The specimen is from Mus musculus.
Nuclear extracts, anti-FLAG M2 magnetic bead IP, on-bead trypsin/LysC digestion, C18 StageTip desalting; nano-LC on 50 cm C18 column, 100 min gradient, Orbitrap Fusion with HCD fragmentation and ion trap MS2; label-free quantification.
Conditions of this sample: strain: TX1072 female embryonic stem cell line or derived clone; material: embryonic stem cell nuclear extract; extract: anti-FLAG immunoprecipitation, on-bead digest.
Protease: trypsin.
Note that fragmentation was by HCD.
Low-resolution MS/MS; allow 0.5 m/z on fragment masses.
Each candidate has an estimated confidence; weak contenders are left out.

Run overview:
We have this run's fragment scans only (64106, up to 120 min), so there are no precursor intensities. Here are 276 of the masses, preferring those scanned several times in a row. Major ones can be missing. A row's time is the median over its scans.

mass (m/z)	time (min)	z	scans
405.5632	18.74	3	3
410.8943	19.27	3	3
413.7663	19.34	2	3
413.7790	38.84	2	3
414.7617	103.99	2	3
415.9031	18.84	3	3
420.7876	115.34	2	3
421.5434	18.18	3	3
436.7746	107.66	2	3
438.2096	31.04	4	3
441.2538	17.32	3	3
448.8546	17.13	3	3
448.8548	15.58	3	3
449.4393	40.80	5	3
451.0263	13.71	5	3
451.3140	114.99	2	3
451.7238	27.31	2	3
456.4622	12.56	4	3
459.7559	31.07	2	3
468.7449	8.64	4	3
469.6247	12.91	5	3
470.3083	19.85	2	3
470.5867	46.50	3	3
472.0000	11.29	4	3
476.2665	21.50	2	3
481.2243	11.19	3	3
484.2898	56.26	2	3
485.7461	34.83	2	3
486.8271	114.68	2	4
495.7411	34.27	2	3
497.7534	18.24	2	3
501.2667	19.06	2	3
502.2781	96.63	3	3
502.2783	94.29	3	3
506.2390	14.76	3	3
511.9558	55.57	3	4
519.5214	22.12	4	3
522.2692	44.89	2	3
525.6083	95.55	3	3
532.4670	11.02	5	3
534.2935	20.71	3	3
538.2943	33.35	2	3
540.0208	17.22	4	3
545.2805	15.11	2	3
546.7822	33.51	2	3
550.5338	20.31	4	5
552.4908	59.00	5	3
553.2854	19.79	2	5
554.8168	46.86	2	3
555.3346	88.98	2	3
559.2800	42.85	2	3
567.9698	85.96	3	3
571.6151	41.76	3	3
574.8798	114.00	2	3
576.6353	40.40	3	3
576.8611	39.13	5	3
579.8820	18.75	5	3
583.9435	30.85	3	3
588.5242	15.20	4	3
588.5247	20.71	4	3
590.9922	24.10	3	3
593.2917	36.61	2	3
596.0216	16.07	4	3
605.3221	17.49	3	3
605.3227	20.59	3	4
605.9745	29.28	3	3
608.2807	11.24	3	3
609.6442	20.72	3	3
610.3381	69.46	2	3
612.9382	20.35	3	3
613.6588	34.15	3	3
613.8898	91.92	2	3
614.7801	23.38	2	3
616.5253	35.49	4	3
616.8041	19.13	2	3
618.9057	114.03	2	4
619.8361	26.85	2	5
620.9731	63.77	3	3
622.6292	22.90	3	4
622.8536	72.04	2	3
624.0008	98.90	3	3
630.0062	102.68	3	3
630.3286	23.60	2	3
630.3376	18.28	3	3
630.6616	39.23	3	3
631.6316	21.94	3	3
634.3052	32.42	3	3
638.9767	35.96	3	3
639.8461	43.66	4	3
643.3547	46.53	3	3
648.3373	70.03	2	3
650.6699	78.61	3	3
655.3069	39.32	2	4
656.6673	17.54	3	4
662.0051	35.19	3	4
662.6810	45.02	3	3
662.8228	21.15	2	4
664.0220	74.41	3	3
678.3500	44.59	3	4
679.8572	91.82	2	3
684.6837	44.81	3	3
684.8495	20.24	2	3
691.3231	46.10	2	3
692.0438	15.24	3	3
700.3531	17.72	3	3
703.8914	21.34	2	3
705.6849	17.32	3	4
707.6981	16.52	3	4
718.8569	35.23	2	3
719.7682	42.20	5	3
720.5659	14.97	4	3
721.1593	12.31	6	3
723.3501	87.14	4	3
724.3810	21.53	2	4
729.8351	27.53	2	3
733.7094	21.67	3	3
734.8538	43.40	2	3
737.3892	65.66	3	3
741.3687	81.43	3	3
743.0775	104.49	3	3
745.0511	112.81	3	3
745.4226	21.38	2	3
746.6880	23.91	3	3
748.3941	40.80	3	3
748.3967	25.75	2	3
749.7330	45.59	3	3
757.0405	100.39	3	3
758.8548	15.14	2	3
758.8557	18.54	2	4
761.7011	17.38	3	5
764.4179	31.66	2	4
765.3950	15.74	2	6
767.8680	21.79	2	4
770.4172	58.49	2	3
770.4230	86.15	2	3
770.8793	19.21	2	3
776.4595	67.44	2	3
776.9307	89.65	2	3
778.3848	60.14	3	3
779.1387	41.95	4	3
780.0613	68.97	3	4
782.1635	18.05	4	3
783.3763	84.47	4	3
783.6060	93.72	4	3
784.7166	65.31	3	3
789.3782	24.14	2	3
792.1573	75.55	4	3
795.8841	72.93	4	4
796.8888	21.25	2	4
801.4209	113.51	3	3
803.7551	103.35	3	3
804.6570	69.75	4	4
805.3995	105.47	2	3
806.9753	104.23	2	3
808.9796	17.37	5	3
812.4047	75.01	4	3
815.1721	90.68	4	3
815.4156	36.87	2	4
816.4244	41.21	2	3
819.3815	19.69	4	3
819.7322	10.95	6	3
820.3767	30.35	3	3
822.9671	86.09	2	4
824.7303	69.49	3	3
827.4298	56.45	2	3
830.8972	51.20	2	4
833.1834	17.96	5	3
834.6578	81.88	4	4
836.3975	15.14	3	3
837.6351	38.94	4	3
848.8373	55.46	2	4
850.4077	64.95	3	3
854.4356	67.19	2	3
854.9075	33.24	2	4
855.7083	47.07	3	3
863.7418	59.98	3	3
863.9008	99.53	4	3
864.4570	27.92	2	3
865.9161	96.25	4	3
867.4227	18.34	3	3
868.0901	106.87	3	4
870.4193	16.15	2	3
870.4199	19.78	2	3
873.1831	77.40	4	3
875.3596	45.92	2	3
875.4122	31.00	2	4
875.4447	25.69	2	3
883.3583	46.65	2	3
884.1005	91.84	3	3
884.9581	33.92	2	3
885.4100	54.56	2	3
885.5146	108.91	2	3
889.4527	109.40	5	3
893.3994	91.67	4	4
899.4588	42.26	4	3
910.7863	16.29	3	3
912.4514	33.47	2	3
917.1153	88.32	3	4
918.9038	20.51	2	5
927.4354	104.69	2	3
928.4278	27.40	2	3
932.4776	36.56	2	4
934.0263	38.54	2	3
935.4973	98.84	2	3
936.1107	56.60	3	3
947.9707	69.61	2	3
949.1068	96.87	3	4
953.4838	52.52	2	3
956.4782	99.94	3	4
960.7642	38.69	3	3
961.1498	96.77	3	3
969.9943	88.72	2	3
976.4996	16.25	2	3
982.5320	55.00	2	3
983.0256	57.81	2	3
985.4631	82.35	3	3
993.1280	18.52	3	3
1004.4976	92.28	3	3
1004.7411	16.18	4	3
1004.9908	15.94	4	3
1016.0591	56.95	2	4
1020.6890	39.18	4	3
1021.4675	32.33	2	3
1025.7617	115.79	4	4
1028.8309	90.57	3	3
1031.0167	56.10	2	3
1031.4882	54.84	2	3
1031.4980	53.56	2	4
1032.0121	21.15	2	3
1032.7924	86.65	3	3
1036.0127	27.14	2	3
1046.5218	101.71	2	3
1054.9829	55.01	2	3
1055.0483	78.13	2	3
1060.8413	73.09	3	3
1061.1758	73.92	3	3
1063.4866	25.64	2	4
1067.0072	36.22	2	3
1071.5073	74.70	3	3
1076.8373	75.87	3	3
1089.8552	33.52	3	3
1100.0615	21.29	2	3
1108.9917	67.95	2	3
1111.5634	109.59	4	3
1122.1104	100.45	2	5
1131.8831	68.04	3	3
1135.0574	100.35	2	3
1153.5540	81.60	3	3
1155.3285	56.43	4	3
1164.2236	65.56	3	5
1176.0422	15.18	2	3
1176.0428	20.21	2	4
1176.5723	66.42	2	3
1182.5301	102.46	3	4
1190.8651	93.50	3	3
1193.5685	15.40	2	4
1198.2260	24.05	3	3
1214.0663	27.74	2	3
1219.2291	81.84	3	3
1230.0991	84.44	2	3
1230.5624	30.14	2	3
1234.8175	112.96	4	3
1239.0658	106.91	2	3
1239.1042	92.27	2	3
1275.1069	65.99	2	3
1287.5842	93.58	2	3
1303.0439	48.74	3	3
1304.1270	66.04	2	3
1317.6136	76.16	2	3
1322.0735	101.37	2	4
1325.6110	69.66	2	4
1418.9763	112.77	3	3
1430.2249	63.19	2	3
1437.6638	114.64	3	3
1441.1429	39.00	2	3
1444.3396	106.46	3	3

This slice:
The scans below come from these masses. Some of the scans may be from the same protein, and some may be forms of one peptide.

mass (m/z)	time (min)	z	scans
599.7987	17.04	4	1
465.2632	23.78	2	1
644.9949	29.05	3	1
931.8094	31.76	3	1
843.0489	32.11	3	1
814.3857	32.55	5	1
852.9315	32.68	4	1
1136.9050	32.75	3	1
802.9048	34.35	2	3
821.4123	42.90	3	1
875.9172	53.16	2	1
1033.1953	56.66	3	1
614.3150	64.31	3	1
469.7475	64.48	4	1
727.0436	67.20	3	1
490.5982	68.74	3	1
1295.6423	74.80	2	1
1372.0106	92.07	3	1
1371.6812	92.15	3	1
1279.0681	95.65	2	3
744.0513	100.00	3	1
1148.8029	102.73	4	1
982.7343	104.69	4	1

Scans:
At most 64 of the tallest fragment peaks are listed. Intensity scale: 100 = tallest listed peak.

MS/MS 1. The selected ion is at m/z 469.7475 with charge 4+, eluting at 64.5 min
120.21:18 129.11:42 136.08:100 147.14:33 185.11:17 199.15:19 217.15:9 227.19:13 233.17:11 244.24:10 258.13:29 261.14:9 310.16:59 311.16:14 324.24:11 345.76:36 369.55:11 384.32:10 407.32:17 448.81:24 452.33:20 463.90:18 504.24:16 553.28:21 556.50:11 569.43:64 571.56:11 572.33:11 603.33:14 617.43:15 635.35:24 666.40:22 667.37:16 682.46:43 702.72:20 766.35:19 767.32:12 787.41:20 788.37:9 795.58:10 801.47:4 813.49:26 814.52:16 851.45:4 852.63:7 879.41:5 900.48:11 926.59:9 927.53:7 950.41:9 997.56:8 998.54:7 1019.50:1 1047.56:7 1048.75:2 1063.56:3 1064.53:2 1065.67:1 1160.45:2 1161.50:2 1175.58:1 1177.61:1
Possible peptides:
1) YGREEMLALFLKDYK (99%)
Protein: GRB10-interacting GYF protein 2 (Gigyf2, Q6Y7W8)
Marked peaks: immonium F = 120.21, y1-18 = 129.11, immonium Y = 136.08, y1 = 147.14, y2 = 310.16, y7^2 = 463.90, y4 = 553.28, b5 = 635.35, y5 = 666.40, b6 = 766.35, b6 isotope = 767.32, y6 = 813.49, y6 isotope = 814.52, a7 = 851.45, b7 = 879.41, y7 = 926.59, b8 = 950.41, y8 = 997.56, y8 isotope = 998.54, b9 = 1063.56, b9 isotope = 1064.53

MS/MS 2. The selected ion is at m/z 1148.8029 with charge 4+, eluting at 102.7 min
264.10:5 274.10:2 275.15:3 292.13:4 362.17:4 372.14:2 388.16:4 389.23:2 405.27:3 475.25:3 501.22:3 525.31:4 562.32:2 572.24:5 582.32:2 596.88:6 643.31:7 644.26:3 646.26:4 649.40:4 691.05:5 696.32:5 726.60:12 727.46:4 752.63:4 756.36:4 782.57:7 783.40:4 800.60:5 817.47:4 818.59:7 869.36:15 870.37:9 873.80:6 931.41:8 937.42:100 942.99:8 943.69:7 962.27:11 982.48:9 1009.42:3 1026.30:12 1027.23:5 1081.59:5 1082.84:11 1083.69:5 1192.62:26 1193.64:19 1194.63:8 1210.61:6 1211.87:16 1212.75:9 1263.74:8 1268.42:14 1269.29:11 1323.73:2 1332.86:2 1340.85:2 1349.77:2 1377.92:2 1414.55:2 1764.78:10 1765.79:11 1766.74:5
Possible peptides:
1) EYQAGDFEAAERHCMQLWRQEPDNTGVLLLLSSIHFQCR via the M+1 peak (20%)
2) VFKLDSNLGTISTIGELNHEESGFYEMEVQATDNAGYSARAK (10%)
3) other (70%)
Different peptides fit this precursor.
Protein: UDP-N-acetylglucosamine--peptide N-acetylglucosaminyltransferase 110 kDa subunit (Ogt, Q8CGY8), if the peptide is right
Marked peaks, taking the likeliest candidate: y3-18 = 388.16, b4-17 = 475.25, b6-18 = 646.26

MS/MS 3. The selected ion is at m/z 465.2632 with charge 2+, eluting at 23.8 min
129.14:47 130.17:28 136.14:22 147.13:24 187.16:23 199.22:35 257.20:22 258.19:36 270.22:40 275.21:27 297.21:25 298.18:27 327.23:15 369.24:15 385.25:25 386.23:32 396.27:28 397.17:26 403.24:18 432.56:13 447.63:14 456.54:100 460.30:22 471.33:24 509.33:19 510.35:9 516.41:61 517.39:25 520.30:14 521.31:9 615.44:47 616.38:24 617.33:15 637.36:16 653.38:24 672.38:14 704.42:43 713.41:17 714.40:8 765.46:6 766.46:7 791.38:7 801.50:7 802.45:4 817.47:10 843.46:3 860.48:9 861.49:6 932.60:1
Possible peptides:
1) QWVLQQK (99%)
Protein: Outer kinetochore KNL1 complex subunit ZWINT (Zwint, Q9CQU5)
Marked peaks: y1-18 = 129.14, y1 = 147.13, y2-18 = 257.20, y2 = 275.21, b2-18 = 297.21, b2-17 = 298.18, y3-18 = 385.25, a3 = 386.23, b3-18 = 396.27, y3 = 403.24, parent-18^2 = 456.54, b4-18 = 509.33, y4 = 516.41, y4 isotope = 517.39, y5 = 615.44, y5 isotope = 616.38, b5-18 = 637.36, b6-18 = 765.46, b6-17 = 766.46, y6 = 801.50, y6 isotope = 802.45

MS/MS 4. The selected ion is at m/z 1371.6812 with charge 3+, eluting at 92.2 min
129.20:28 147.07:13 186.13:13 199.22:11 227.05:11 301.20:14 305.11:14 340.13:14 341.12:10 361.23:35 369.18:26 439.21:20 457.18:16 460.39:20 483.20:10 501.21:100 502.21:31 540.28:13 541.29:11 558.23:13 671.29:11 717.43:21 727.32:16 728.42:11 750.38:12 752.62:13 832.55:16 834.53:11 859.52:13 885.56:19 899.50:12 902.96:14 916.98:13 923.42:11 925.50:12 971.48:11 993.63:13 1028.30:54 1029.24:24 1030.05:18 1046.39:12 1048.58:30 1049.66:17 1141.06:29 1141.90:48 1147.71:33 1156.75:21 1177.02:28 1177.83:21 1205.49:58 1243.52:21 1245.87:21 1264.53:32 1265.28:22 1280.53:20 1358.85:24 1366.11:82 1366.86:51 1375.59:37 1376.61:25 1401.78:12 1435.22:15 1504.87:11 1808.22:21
Possible peptides:
1) GKAEDPEGTTEQETGGSSAPEPLEVIKEVVSEDGTVVTIK (99%)
Protein: Kelch domain-containing protein 4 (Klhdc4, Q921I2)
Marked peaks: b3^2 = 129.20, y1 = 147.07, b2 = 186.13, y3 = 361.23, b4-17 = 369.18, y4 = 460.39, b5-18 = 483.20, b5 = 501.21, b5 isotope = 502.21, b11^2 = 558.23, y7 = 717.43, b7 = 727.32, y14^2 = 752.62, y8 = 832.55, b19^2 = 916.98, y19^2 = 1028.30, y10 = 1048.58, y10 isotope = 1049.66, y21^2 = 1141.06, y11 = 1147.71, y22^2 = 1177.02, b12 = 1243.52, y13 = 1375.59, y13 isotope = 1376.61

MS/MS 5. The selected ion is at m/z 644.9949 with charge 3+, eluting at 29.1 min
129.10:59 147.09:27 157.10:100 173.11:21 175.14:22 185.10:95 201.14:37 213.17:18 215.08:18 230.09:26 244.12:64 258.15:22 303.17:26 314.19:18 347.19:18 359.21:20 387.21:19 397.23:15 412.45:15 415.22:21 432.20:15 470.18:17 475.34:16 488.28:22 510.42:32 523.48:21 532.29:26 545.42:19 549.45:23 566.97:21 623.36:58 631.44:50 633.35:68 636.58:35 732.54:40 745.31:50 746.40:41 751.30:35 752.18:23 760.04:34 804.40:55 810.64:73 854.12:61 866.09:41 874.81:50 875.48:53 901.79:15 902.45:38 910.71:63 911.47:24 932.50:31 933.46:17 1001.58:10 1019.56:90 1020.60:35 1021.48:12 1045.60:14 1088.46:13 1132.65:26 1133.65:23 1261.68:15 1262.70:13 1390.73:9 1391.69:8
Possible peptides:
1) LAETQEEISAEVSAKAEK (99%)
Protein: Putative RNA-binding protein Luc7-like 1 (Luc7l, Q9CYI4)
Marked peaks: y1-18 = 129.10, y1 = 147.09, a2 = 157.10, b2 = 185.10, y2-18 = 258.15, b3 = 314.19, y3 = 347.19, a4 = 387.21, b4-18 = 397.23, b4 = 415.22, y4 = 475.34, y10^2 = 510.42, y11^2 = 566.97, y12^2 = 631.44, y6 = 633.35, y7 = 732.54, y14^2 = 760.04, y15^2 = 810.64, y16^2 = 874.81, y17^2 = 910.71, y9 = 932.50, y9 isotope = 933.46, b9 = 1001.58, y10 = 1019.56, y10 isotope = 1020.60, y11 = 1132.65, y11 isotope = 1133.65, y12 = 1261.68, y12 isotope = 1262.70, y13 = 1390.73, y13 isotope = 1391.69

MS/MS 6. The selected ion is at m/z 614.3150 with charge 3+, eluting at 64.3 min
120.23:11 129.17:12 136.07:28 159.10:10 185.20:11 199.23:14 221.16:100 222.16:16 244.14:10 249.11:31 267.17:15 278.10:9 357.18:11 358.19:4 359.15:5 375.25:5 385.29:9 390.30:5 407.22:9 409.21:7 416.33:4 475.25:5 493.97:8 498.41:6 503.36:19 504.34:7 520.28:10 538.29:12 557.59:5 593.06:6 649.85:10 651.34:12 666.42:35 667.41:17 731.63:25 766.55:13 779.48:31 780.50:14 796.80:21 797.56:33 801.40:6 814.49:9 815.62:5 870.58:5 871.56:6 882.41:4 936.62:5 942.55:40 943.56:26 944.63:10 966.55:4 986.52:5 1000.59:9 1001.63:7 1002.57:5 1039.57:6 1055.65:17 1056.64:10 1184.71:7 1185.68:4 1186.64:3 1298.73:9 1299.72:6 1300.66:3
Possible peptides:
1) TFMYNELYIYSIRK (99%)
Protein: Kelch domain-containing protein 4 (Klhdc4, Q921I2)
Marked peaks: immonium F = 120.23, y1-18 = 129.17, immonium Y = 136.07, a2 = 221.16, b2 = 249.11, y6^2 = 390.30, y3 = 416.33, y4 = 503.36, y4 isotope = 504.34, y9^2 = 593.06, y10^2 = 649.85, y5 = 666.42, y5 isotope = 667.41, y11^2 = 731.63, y6 = 779.48, y6 isotope = 780.50, y12^2 = 796.80, y13^2 = 870.58, b7-17 = 882.41, y7 = 942.55, y7 isotope = 943.56, y8 = 1055.65, y8 isotope = 1056.64, y9 = 1184.71, y9 isotope = 1185.68, y10 = 1298.73, y10 isotope = 1299.72

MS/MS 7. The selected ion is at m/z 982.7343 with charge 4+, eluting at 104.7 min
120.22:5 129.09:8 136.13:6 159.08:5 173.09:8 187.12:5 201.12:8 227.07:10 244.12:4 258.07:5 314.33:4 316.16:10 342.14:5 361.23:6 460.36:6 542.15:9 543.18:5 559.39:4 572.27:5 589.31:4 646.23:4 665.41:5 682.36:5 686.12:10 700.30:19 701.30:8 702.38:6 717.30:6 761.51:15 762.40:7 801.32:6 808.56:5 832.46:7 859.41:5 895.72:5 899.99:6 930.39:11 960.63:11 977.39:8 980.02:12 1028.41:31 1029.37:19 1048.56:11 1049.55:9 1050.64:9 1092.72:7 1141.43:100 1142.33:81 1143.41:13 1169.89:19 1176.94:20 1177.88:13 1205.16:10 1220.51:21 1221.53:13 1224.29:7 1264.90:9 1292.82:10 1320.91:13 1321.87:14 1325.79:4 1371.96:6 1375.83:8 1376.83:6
Compared with scan 4, this peptide measures about 185.11 Da lighter. Shared peaks include scan 4's y3, y4, y8, y10, y13, y19^2, y21^2 and y22^2. Moved by the same mass: scan 4's b5 to 316.16 (b3 here), b7 to 542.15 (b5 here).
Possible peptides:
1) AEDPEGTTEQETGGSSAPEPLEVIKEVVSEDGTVVTIK (99%)
Protein: Kelch domain-containing protein 4 (Klhdc4, Q921I2)
Marked peaks: y1-18 = 129.09, a2 = 173.09, b2 = 201.12, b3 = 316.16, y3 = 361.23, y4 = 460.36, b5 = 542.15, y5 = 559.39, b7-18 = 682.36, y19^3 = 686.12, b7 = 700.30, b7 isotope = 701.30, b8 = 801.32, y8 = 832.46, b9 = 930.39, y19^2 = 1028.41, y10 = 1048.56, y10 isotope = 1049.55, y20^2 = 1092.72, y21^2 = 1141.43, y22^2 = 1176.94, y35^3 = 1205.16, y23^2 = 1220.51, y26^2 = 1320.91, y13 = 1375.83, y13 isotope = 1376.83

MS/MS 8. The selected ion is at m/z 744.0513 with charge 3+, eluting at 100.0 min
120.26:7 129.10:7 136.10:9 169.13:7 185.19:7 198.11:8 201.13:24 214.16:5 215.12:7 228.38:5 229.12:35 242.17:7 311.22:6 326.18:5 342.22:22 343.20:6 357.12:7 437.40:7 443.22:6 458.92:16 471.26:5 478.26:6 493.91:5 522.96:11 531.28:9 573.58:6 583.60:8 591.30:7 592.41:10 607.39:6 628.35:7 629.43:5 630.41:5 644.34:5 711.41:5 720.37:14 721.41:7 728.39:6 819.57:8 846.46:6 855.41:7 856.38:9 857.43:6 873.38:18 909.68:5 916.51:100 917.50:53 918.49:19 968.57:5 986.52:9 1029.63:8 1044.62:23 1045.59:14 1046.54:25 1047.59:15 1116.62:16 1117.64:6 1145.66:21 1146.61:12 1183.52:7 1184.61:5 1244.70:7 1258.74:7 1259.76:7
Possible peptides:
1) QLDVSSNELQSLPVELCSLR (99%)
Protein: Leucine-rich repeat and calponin homology domain-containing protein 4 (Lrch4, Q921G6)
Marked peaks: a2 = 214.16, b4^2 = 229.12, b2 = 242.17, b3 = 357.12, y8^2 = 458.92, y4 = 478.26, y5 = 591.30, b11-18^2 = 592.41, y6 = 720.37, y6 isotope = 721.41, y7 = 819.57, b8-18 = 855.41, b8-17 = 856.38, b8-17 isotope = 857.43, b8 = 873.38, y8 = 916.51, y8 isotope = 917.50, b9-18 = 968.57, b9 = 986.52, y9 = 1029.63, y10 = 1116.62, y10 isotope = 1117.64, y11 = 1244.70

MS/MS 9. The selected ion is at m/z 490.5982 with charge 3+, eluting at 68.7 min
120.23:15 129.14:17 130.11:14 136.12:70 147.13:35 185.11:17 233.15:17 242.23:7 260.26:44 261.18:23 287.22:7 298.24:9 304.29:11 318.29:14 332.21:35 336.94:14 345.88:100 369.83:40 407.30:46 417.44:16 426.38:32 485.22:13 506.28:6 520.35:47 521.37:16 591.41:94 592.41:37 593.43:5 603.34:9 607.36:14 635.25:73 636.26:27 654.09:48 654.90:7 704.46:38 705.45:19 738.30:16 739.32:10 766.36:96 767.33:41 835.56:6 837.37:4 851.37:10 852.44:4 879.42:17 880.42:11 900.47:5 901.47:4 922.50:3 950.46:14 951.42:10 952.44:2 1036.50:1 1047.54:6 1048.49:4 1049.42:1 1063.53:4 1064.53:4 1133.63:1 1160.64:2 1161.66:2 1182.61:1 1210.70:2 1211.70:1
Compared with scan 1, this peptide measures about 406.19 Da lighter. Recurring here: scan 1's b5, b6, b7, b8, b9 and y1. Shifted by that mass: scan 1's y5 to 260.26 (y2 here), y6 to 407.30 (y3 here), y7 to 520.35 (y4 here), y8 to 591.41 (y5 here).
Possible peptides:
1) YGREEMLALFLK (99%)
Protein: GRB10-interacting GYF protein 2 (Gigyf2, Q6Y7W8)
Marked peaks: immonium F = 120.23, y1-18 = 129.14, immonium Y = 136.12, y1 = 147.13, y2-18 = 242.23, y2 = 260.26, b5^2 = 318.29, y3 = 407.30, y10^3 = 417.44, b4 = 506.28, y4 = 520.35, y4 isotope = 521.37, y5 = 591.41, y5 isotope = 592.41, a5 = 607.36, b5 = 635.25, b5 isotope = 636.26, y11^2 = 654.09, y6 = 704.46, y6 isotope = 705.45, b6 = 766.36, b6 isotope = 767.33, y7 = 835.56, b7 = 879.42, b7 isotope = 880.42, a8 = 922.50, b8 = 950.46, b8 isotope = 951.42, b9 = 1063.53, b10 = 1210.70, b10 isotope = 1211.70

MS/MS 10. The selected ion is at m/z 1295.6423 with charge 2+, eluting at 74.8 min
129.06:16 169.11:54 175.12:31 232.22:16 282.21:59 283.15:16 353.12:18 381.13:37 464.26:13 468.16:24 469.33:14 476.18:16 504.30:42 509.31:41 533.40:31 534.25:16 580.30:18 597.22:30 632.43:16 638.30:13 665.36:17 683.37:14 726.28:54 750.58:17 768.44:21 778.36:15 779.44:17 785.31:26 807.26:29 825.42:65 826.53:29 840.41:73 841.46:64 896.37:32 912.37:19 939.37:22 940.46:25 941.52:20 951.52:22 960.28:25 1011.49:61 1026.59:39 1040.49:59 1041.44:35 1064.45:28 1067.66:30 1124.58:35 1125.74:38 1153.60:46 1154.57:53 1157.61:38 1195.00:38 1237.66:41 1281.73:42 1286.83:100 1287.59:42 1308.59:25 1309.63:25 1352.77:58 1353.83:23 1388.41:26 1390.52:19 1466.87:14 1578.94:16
Possible peptides:
1) SNHEEEVADLLAQIQASHITVER via the M+1 peak (75%)
2) SNHEEEVADLLAQ[Deamidated]IQASHITVER (5%)
3) SNHEEEVADLLAQIQ[Deamidated]ASHITVER (5%)
Protein: Neurofilament medium polypeptide (Nefm, P08553)
Marked peaks, taking the likeliest candidate: y1 = 175.12, b4 = 468.16, y4 = 504.30, b5-17 = 580.30, b5 = 597.22, y11-18^2 = 632.43, b6 = 726.28, b7-18 = 807.26, b7 = 825.42, b7 isotope = 826.53, b8 = 896.37, y8 = 912.37, b9 = 1011.49, y9 = 1040.49, y9 isotope = 1041.44, b10 = 1124.58, y10 = 1153.60, b11 = 1237.66, y11 = 1281.73, b12 = 1308.59, b12 isotope = 1309.63, y12 = 1352.77, y12 isotope = 1353.83, y14 = 1578.94

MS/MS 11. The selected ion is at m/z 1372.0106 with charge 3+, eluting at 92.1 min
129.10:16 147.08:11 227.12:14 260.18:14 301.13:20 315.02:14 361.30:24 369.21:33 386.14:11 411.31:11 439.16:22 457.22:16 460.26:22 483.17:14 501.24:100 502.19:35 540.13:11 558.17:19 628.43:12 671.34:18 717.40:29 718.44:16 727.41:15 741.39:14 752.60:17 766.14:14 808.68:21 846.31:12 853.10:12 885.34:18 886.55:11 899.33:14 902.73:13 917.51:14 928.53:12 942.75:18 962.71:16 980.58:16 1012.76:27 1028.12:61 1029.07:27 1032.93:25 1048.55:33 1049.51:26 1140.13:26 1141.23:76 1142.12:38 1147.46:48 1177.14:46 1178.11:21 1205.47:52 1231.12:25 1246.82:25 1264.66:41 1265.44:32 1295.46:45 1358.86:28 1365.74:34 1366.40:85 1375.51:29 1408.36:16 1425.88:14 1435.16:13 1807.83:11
Compared with scan 4, this peptide measures about 0.99 Da heavier. Shared peaks include that scan's y7, y10, y11, y13, y14^2, y19^2, y21^2 and y22^2.
Possible peptides:
1) GKAEDPEGTTEQ[Deamidated]ETGGSSAPEPLEVIKEVVSEDGTVVTIK (50%)
2) GKAEDPEGTTEQETGGSSAPEPLEVIKEVVSEDGTVVTIK via the M+1 peak (35%)
3) other (15%)
Either deamidation, or the instrument picked a heavier isotope.
Protein: Kelch domain-containing protein 4 (Klhdc4, Q921I2)
Marked peaks, taking the likeliest candidate: y1-18 or b3^2 = 129.10, y1 = 147.08, y2 = 260.18, y3 = 361.30, b4-17 = 369.21, b4 = 386.14, y4 = 460.26, b5-18 = 483.17, b5 = 501.24, b5 isotope = 502.19, b11^2 = 558.17, y7 = 717.40, y7 isotope = 718.44, b7 = 727.41, y14^2 = 752.60, b9 = 885.34, b19^2 = 917.51, y19^2 = 1028.12, y10 = 1048.55, y10 isotope = 1049.51, y21^2 = 1141.23, y11 = 1147.46, y22^2 = 1177.14, y35^3 = 1205.47, y12 = 1246.82, parent-18^3 = 1366.40, y13 = 1375.51, b28-18^2 = 1425.88, b28^2 = 1435.16, y35^2 = 1807.83

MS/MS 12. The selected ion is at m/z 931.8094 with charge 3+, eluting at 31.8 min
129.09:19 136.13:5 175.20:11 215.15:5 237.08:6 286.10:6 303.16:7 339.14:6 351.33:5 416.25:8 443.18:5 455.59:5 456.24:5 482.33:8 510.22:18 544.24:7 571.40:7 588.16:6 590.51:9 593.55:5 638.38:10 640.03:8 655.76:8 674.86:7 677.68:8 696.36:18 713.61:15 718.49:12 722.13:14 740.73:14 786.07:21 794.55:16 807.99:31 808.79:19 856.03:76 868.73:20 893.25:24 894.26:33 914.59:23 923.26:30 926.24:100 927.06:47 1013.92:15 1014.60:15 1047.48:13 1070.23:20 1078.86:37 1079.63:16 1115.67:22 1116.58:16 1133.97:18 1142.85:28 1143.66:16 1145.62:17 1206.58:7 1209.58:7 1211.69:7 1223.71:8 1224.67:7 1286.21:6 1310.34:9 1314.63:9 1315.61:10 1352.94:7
Possible peptides:
1) LDGSHQELETLKQQAGQEQEKLQR (99%)
Protein: Outer kinetochore KNL1 complex subunit ZWINT (Zwint, Q9CQU5)
Marked peaks: y1 = 175.20, y2 = 303.16, y3 = 416.25, b5 = 510.22, y4 = 544.24, b6 = 638.38, y12^2 = 722.13, b13^2 = 740.73, y13^2 = 786.07, y20^3 = 807.99, y22^3 = 856.03, b16^2 = 868.73, y15^2 = 893.25, y23^3 = 894.26, parent-18^3 = 926.24, y17^2 = 1013.92, y18^2 = 1078.86, y9 = 1115.67, y9 isotope = 1116.58, y19^2 = 1142.85, b11-17 = 1206.58, b11 = 1223.71, b11 isotope = 1224.67, b23^2 = 1310.34, y11 = 1314.63, y11 isotope = 1315.61

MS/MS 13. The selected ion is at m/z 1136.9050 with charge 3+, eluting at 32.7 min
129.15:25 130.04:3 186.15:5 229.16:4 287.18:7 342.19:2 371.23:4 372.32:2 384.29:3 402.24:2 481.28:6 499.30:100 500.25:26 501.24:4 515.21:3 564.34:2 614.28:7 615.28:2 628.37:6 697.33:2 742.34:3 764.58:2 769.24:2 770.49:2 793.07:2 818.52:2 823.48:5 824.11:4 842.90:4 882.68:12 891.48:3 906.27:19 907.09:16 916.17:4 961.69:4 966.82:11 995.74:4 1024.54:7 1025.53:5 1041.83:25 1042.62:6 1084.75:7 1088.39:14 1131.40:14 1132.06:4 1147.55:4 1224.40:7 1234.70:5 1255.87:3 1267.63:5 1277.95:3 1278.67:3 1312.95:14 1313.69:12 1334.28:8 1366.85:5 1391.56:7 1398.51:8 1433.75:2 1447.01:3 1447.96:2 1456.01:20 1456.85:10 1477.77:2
Possible peptides:
1) TGKPMINLYTDKDTGKPKGEATVSFDDPPSAK (99%)
Protein: TAF15 RNA polymerase II, TATA box binding protein (TBP)-associated factor (Taf15, Q8BQ46)
Marked peaks: y1-18 = 129.15, y4 = 402.24, y5-18 = 481.28, y5 = 499.30, y5 isotope = 500.25, b5 = 515.21, y6 = 614.28, y6 isotope = 615.28, b6 = 628.37, b7 = 742.34, b15^2 = 818.52, y16^2 = 823.48, b16^2 = 882.68, y18^2 = 916.17, y19^2 = 966.82, y29^3 = 1041.83, y24^2 = 1277.95, y25^2 = 1334.28, b26^2 = 1398.51, b27^2 = 1456.01, b13 = 1477.77

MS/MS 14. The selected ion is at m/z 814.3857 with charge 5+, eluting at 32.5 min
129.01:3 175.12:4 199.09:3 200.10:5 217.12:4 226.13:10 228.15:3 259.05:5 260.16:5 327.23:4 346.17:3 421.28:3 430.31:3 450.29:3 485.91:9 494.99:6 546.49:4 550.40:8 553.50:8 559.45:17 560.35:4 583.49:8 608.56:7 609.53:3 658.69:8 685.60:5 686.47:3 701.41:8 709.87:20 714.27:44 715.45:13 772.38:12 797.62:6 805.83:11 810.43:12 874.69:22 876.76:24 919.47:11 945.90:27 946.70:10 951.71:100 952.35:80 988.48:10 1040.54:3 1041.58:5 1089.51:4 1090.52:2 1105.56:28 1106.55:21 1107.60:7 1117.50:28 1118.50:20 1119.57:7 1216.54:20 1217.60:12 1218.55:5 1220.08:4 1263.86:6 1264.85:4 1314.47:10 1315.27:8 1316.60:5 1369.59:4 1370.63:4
Possible peptides:
1) TDRAGAEASEEVPQTSLSSARPGTPSDHQPQEATQFER (99%)
Protein: GRB10-interacting GYF protein 2 (Gigyf2, Q6Y7W8)
Marked peaks: y1 = 175.12, b2-18 = 199.09, b2 = 217.12, y3^2 = 226.13, b9^2 = 430.31, b10-18^2 = 485.91, b11-18^2 = 550.40, y9^2 = 553.50, b11^2 = 559.45, b7 = 701.41, b8 = 772.38, y24^3 = 876.76, y25^3 = 919.47, y26^3 = 951.71, b10 = 988.48, a11 = 1089.51, y9 = 1105.56, y9 isotope = 1106.55, b11 = 1117.50, b11 isotope = 1118.50, b12 = 1216.54, b12 isotope = 1217.60, y22^2 = 1220.08, y23^2 = 1263.86, y24^2 = 1314.47

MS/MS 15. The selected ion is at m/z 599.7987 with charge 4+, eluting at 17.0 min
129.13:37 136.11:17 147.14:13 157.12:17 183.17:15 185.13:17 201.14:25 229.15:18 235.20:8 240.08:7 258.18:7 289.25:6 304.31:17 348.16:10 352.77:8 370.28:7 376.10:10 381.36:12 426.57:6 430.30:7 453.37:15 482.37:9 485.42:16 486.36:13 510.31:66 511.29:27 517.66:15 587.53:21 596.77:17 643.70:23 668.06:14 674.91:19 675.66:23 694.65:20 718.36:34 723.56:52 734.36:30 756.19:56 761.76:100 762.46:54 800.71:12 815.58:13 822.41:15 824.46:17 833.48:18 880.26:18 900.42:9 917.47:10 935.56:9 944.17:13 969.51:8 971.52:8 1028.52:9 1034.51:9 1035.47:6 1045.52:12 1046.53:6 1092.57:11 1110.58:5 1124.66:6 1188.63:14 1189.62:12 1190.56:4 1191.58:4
Against scan 12, the neutral mass is about 397.24 Da lighter. The peaks in common include scan 12's b5. Moved by the same mass, divided by the ion's charge: that scan's y4 to 147.14 (y1 here), y9 to 718.36 (y6 here), y11 to 917.47 (y8 here), y13^2 to 587.53 (y10^2 here), y15^2 to 694.65 (y12^2 here).
Possible peptides:
1) LDGSHQELETLKQQAGQEQEK (99%)
Protein: Outer kinetochore KNL1 complex subunit ZWINT (Zwint, Q9CQU5)
Marked peaks: y1-18 = 129.13, y1 = 147.14, a2 = 201.14, b2 = 229.15, b5 = 510.31, b5 isotope = 511.29, y10^2 = 587.53, y17^3 = 675.66, y12^2 = 694.65, y6 = 718.36, y19^3 = 723.56, y20^3 = 761.76, y14^2 = 815.58, y15^2 or b8 = 880.26, y8-17 = 900.42, y8 = 917.47, y16^2 = 944.17, y9-17 = 1028.52, y9 = 1045.52, y9 isotope = 1046.53, b10 = 1110.58

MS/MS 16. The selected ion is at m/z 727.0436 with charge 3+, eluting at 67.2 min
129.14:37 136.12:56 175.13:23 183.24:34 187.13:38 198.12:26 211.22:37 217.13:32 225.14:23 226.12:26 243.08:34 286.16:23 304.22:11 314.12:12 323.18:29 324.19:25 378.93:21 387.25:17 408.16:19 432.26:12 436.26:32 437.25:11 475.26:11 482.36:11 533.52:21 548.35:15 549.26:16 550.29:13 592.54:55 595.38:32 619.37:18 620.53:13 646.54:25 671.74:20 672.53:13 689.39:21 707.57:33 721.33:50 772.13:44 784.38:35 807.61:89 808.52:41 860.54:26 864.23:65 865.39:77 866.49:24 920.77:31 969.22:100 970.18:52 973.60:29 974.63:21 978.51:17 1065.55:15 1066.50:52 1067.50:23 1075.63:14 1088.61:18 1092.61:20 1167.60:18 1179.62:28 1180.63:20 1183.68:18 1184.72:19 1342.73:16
Possible peptides:
1) QNPLLAEAYSNLGNVYKER (99%)
Protein: UDP-N-acetylglucosamine--peptide N-acetylglucosaminyltransferase 110 kDa subunit (Ogt, Q8CGY8)
Marked peaks: immonium Y = 136.12, y1 = 175.13, b2-18 = 225.14, b2-17 = 226.12, b2 = 243.08, y2-18 = 286.16, y2 = 304.22, b3-17 = 323.18, y3 = 432.26, b4-17 = 436.26, b4-17 isotope = 437.25, b5-18 = 548.35, b5-17 = 549.26, b11-18^2 = 592.54, y4 = 595.38, b6-18 = 619.37, y17^3 = 646.54, y11^2 = 671.74, y12^2 = 707.57, parent-18^3 = 721.33, y13^2 = 772.13, y14^2 = 807.61, y15^2 = 864.23, y7 = 865.39, y7 isotope = 866.49, y16^2 = 920.77, y17^2 = 969.22, y8 = 978.51, y9 = 1092.61, y10 = 1179.62, y10 isotope = 1180.63, b11-18 = 1183.68, y11 = 1342.73

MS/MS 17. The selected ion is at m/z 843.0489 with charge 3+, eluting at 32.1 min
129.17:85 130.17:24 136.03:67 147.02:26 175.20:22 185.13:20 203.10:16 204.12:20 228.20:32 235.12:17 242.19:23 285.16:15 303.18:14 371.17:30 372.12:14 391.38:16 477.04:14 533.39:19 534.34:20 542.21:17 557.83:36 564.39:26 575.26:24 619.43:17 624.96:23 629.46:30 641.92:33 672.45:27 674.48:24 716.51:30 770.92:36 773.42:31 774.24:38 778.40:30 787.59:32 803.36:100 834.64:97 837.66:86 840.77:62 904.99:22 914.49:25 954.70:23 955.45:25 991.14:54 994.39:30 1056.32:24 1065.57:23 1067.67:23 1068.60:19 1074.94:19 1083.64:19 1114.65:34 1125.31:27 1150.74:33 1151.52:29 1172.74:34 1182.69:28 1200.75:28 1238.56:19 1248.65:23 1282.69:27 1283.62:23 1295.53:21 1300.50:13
Possible peptides:
1) KVYNDGYDDDNYDYIVKNGEK (99%)
Protein: Dual specificity tyrosine-phosphorylation-regulated kinase 1A (Dyrk1a, Q61214)
Marked peaks: y1-18 = 129.17, immonium Y = 136.03, y1 = 147.02, b2 = 228.20, b3 = 391.38, y9^2 = 533.39, y5 = 575.26, y6 = 674.48, y7 = 787.59, y16^2 = 954.70, b8 = 955.45, y9 = 1065.57, y19^2 = 1150.74

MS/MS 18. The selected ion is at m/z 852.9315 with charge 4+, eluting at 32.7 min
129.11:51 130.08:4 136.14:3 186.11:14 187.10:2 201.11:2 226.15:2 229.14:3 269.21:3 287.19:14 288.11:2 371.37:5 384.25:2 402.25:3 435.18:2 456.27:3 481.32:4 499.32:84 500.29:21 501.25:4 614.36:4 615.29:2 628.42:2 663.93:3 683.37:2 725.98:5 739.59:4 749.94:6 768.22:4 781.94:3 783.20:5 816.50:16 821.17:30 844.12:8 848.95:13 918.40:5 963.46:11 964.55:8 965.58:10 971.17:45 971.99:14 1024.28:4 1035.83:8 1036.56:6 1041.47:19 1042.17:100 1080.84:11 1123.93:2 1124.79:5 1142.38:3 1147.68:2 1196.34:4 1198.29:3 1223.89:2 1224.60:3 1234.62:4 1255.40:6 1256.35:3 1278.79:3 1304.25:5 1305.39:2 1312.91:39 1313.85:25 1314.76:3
Same neutral mass as scan 13, in a different charge state and at about the same time. The peaks in common include scan 13's b6, y4, y5 and y6.
Possible peptides:
1) TGKPMINLYTDKDTGKPKGEATVSFDDPPSAK (98%)
Protein: TAF15 RNA polymerase II, TATA box binding protein (TBP)-associated factor (Taf15, Q8BQ46)
Marked peaks: y1-18 = 129.11, immonium Y = 136.14, y2-17 = 201.11, b3-18 = 269.21, b3 = 287.19, y4 = 402.25, y5-18 = 481.32, y5 = 499.32, y5 isotope = 500.29, y6 = 614.36, y6 isotope = 615.29, b6 = 628.42, b13^2 = 739.59, b23^3 = 816.50, y9 = 963.46, y9 isotope = 964.55, y27^3 = 965.58, b27^3 = 971.17, b21^2 = 1123.93, y23^2 = 1196.34, b23^2 = 1223.89

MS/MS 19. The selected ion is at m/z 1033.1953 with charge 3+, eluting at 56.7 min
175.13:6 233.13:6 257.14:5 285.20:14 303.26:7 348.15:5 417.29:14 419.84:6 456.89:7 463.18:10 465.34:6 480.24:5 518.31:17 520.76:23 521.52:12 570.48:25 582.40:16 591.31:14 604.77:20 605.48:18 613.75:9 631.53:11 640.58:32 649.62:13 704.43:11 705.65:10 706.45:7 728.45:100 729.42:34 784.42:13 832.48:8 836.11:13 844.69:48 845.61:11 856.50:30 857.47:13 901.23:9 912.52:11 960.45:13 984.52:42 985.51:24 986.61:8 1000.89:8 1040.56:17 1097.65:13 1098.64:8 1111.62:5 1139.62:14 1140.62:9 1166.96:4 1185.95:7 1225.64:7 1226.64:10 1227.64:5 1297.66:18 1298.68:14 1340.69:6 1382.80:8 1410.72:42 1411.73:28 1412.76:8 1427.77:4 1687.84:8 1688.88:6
Possible peptides:
1) RQPSISDQQVSALPYSDQIQQPLTNQR (99%)
Protein: a variant or close relative of Dual specificity tyrosine-phosphorylation-regulated kinase 1A (Dyrk1a, Q61214)
Marked peaks: y1 = 175.13, a2 = 257.14, b2 = 285.20, y2 = 303.26, y3 = 417.29, b8^2 = 456.89, y4 = 518.31, b9^2 = 520.76, b10^2 = 570.48, b5 = 582.40, b11^2 or y10^2 = 613.75, y5 = 631.53, b12-18^2 = 640.58, b12^2 = 649.62, y6 = 728.45, y6 isotope = 729.42, b7 = 784.42, b15^2 = 836.11, y14^2 = 844.69, y7 = 856.50, y7 isotope = 857.47, y15^2 = 901.23, b8 = 912.52, y8 = 984.52, y8 isotope = 985.51, b18^2 = 1000.89, b9 = 1040.56, y9 = 1097.65, y9 isotope = 1098.64, a10 = 1111.62, b10 = 1139.62, b10 isotope = 1140.62, b21^2 = 1185.95, b11 = 1226.64, b11 isotope = 1227.64, b12 = 1297.66, b12 isotope = 1298.68, y11 = 1340.69, b13 = 1410.72, b13 isotope = 1411.73, y12 = 1427.77, y14 = 1687.84, y14 isotope = 1688.88

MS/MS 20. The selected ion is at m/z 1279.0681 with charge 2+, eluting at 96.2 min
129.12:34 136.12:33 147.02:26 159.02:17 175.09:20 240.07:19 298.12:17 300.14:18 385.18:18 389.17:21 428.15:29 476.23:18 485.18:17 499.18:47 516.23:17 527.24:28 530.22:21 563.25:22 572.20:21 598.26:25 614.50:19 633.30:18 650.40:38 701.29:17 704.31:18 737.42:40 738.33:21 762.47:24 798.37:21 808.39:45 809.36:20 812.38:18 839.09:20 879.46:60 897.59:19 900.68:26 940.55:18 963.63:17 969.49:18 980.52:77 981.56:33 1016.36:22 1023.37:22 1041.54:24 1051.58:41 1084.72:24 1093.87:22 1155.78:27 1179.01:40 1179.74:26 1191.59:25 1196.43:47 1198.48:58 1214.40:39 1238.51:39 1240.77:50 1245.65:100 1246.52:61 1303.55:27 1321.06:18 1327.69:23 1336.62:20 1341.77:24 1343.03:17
Possible peptides:
1) ETRELEEEKESCGWAINM[Oxidation]ETR via the M+1 peak (55%)
2) other (45%)
Protein: Predicted gene, 60204 (Gm60204, A0ABJ3HP68), if the peptide is right
Marked peaks: immonium W = 159.02, y1 = 175.09, b4-17 = 499.18, b4 = 516.23, b8 = 1016.36, b20^2 = 1191.59, y10 = 1196.43, y20^2 = 1214.40

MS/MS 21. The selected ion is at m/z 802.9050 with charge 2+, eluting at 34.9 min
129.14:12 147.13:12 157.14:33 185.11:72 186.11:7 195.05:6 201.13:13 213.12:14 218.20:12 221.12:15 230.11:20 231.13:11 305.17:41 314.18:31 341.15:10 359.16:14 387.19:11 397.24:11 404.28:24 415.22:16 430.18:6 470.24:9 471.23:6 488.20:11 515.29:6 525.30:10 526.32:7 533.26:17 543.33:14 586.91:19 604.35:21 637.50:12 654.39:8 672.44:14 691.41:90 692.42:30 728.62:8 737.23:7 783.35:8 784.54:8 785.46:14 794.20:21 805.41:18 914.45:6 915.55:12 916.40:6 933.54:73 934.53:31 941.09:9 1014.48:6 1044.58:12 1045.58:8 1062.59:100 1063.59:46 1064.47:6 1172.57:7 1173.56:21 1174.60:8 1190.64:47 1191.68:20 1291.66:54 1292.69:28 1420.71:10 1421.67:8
Relative to scan 5, this peptide measures about 328.17 Da lighter. Recurring here: that scan's b2, b3, b4 and y1. Shifted by that mass: that scan's y6 to 305.17 (y3 here), y7 to 404.28 (y4 here), y9 to 604.35 (y6 here), y10 to 691.41 (y7 here), y12 to 933.54 (y9 here).
Possible peptides:
1) LAETQEEISAEVSAK (99%)
Protein: Putative RNA-binding protein Luc7-like 1 (Luc7l, Q9CYI4)
Marked peaks: y1-18 = 129.14, y1 = 147.13, a2 = 157.14, b2 = 185.11, y2-17 = 201.13, y2 = 218.20, y3 = 305.17, b3 = 314.18, a4 or y4-17 = 387.19, b4-18 = 397.24, y4 = 404.28, b4 = 415.22, b5-18 = 525.30, y5 = 533.26, b5 = 543.33, y11-18^2 = 586.91, y6 = 604.35, y12-18^2 = 637.50, b6-18 = 654.39, b6 = 672.44, y7 = 691.41, y7 isotope = 692.42, b7-18 = 783.35, parent-18^2 = 794.20, b8 = 914.45, y9-18 = 915.55, y9 = 933.54, y9 isotope = 934.53, y10-18 or a10 = 1044.58, y10 = 1062.59, y10 isotope = 1063.59, y11-18 = 1172.57, y11-17 or a11 = 1173.56, y11 = 1190.64, y11 isotope = 1191.68, y12 = 1291.66, y12 isotope = 1292.69, y13 = 1420.71, y13 isotope = 1421.67

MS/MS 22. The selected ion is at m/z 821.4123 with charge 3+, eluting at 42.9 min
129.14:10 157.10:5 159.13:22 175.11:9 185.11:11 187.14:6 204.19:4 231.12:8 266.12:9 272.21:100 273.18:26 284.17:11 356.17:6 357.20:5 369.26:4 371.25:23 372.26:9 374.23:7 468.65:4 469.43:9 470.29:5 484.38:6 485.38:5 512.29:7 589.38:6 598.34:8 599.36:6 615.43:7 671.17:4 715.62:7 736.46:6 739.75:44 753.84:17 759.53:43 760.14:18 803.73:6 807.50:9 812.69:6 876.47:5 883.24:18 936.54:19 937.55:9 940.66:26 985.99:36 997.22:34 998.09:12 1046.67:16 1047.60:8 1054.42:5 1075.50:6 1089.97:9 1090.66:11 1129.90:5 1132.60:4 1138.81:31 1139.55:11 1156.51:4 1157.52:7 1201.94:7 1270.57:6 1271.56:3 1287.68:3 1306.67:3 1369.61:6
Possible peptides:
1) SVPSVIDSENKNQQEAFSQGLGK (99%)
Protein: Breast cancer type 2 susceptibility protein homolog (Brca2, P97929)
Marked peaks: y1-18 = 129.14, a2 or y3^2 = 159.13, y2 = 204.19, b3-18 = 266.12, b3 = 284.17, b4 = 371.25, y4 = 374.23, y5-18 = 484.38, y6 = 589.38, y7 = 736.46, y21^3 = 759.53, y8 = 807.50, y16^2 = 883.24, y9 = 936.54, y17^2 = 940.66, y18^2 = 997.22, y19^2 or y10-18 = 1046.67, y20^2 = 1089.97, y21^2 = 1138.81, b11-17 = 1139.55, b11 = 1156.51, b12 = 1270.57, b12 isotope = 1271.56, y12 = 1306.67

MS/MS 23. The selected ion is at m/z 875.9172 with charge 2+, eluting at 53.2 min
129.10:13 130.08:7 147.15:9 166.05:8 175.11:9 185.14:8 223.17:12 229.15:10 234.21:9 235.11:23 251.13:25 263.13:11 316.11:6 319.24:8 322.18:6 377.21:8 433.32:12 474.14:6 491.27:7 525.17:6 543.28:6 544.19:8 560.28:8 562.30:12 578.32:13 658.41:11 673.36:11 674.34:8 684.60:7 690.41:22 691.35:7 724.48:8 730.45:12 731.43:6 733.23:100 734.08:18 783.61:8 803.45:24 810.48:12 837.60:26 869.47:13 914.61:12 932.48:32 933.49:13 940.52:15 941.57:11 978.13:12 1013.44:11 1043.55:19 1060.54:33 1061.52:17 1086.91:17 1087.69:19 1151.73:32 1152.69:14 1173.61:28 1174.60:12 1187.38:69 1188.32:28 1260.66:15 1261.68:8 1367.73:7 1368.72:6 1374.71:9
Possible peptides:
1) DFNNSLQEIQENTAK (99%)
Protein: Uncharacterized protein (Acer2, Q9CWF9)
Marked peaks: y1-18 = 129.10, y1 = 147.15, a2 = 235.11, b2 = 263.13, y3 = 319.24, b3 = 377.21, y4 = 433.32, b4-17 = 474.14, b4 = 491.27, y5-18 = 544.19, b5-18 = 560.28, y5 = 562.30, b5 = 578.32, b6-18 or y6-17 = 673.36, y6 = 690.41, b6 = 691.35, y7 = 803.45, y8 = 932.48, y8 isotope = 933.49, b9-18 or y9-17 = 1043.55, y9 = 1060.54, b9 = 1061.52, y10 = 1173.61, y10 isotope = 1174.60, y11 = 1260.66, y11 isotope = 1261.68, y12 = 1374.71

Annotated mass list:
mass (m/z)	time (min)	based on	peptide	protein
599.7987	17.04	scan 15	LDGSHQELETLKQQAGQEQEK	Zwint
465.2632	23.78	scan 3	QWVLQQK	Zwint
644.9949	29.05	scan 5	LAETQEEISAEVSAKAEK	Luc7l
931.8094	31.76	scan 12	LDGSHQELETLKQQAGQEQEKLQR	Zwint
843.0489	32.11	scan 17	KVYNDGYDDDNYDYIVKNGEK	Dyrk1a
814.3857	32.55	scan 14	TDRAGAEASEEVPQTSLSSARPGTPSDHQPQEATQFER	Gigyf2
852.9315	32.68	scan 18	TGKPMINLYTDKDTGKPKGEATVSFDDPPSAK	Taf15
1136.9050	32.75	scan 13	TGKPMINLYTDKDTGKPKGEATVSFDDPPSAK	Taf15
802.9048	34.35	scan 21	LAETQEEISAEVSAK	Luc7l
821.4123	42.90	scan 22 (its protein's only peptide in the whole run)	SVPSVIDSENKNQQEAFSQGLGK	Brca2 (rests on one peptide)
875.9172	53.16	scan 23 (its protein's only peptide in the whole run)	DFNNSLQEIQENTAK	Acer2 (rests on one peptide)
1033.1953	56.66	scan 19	RQPSISDQQVSALPYSDQIQQPLTNQR	a variant or close relative of Dyrk1a
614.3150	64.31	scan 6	TFMYNELYIYSIRK	Klhdc4
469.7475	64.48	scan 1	YGREEMLALFLKDYK	Gigyf2
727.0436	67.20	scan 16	QNPLLAEAYSNLGNVYKER	Ogt
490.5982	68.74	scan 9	YGREEMLALFLK	Gigyf2
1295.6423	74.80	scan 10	SNHEEEVADLLAQIQASHITVER via the M+1 peak (modification uncertain)	Nefm
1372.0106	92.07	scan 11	GKAEDPEGTTEQ[Deamidated]ETGGSSAPEPLEVIKEVVSEDGTVVTIK (uncertain)	Klhdc4
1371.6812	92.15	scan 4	GKAEDPEGTTEQETGGSSAPEPLEVIKEVVSEDGTVVTIK	Klhdc4
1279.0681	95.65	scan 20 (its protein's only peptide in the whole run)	ETRELEEEKESCGWAINM[Oxidation]ETR via the M+1 peak (uncertain)	Predicted gene, 60204 (A0ABJ3HP68), if the peptide is right (rests on one peptide)
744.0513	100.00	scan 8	QLDVSSNELQSLPVELCSLR	Lrch4
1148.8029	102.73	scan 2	EYQAGDFEAAERHCMQLWRQEPDNTGVLLLLSSIHFQCR via the M+1 peak (only a guess)	Ogt, if the peptide is right
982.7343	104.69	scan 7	AEDPEGTTEQETGGSSAPEPLEVIKEVVSEDGTVVTIK	Klhdc4

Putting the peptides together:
- Scans 1, 9 and 14: 3 peptides of GRB10-interacting GYF protein 2 (Gigyf2, Q6Y7W8). These scans cover residues 43-57 and 360-397 of its 1291 residues.
- Scans 3, 12 and 15: 3 peptides of Outer kinetochore KNL1 complex subunit ZWINT (Zwint, Q9CQU5). These scans cover residues 161-167 and 190-213 of its 252 residues.
- Scans 4, 6, 7 and 11: 3 peptides of Kelch domain-containing protein 4 (Klhdc4, Q921I2). These scans cover residues 91-104 and 360-399 of its 584 residues.
- Scans 5 and 21: 2 peptides of Putative RNA-binding protein Luc7-like 1 (Luc7l, Q9CYI4). These scans cover residues 108-125 of its 371 residues.
- Scans 17 and 19: 2 peptides of Dual specificity tyrosine-phosphorylation-regulated kinase 1A (Dyrk1a, Q61214) or of its close relatives.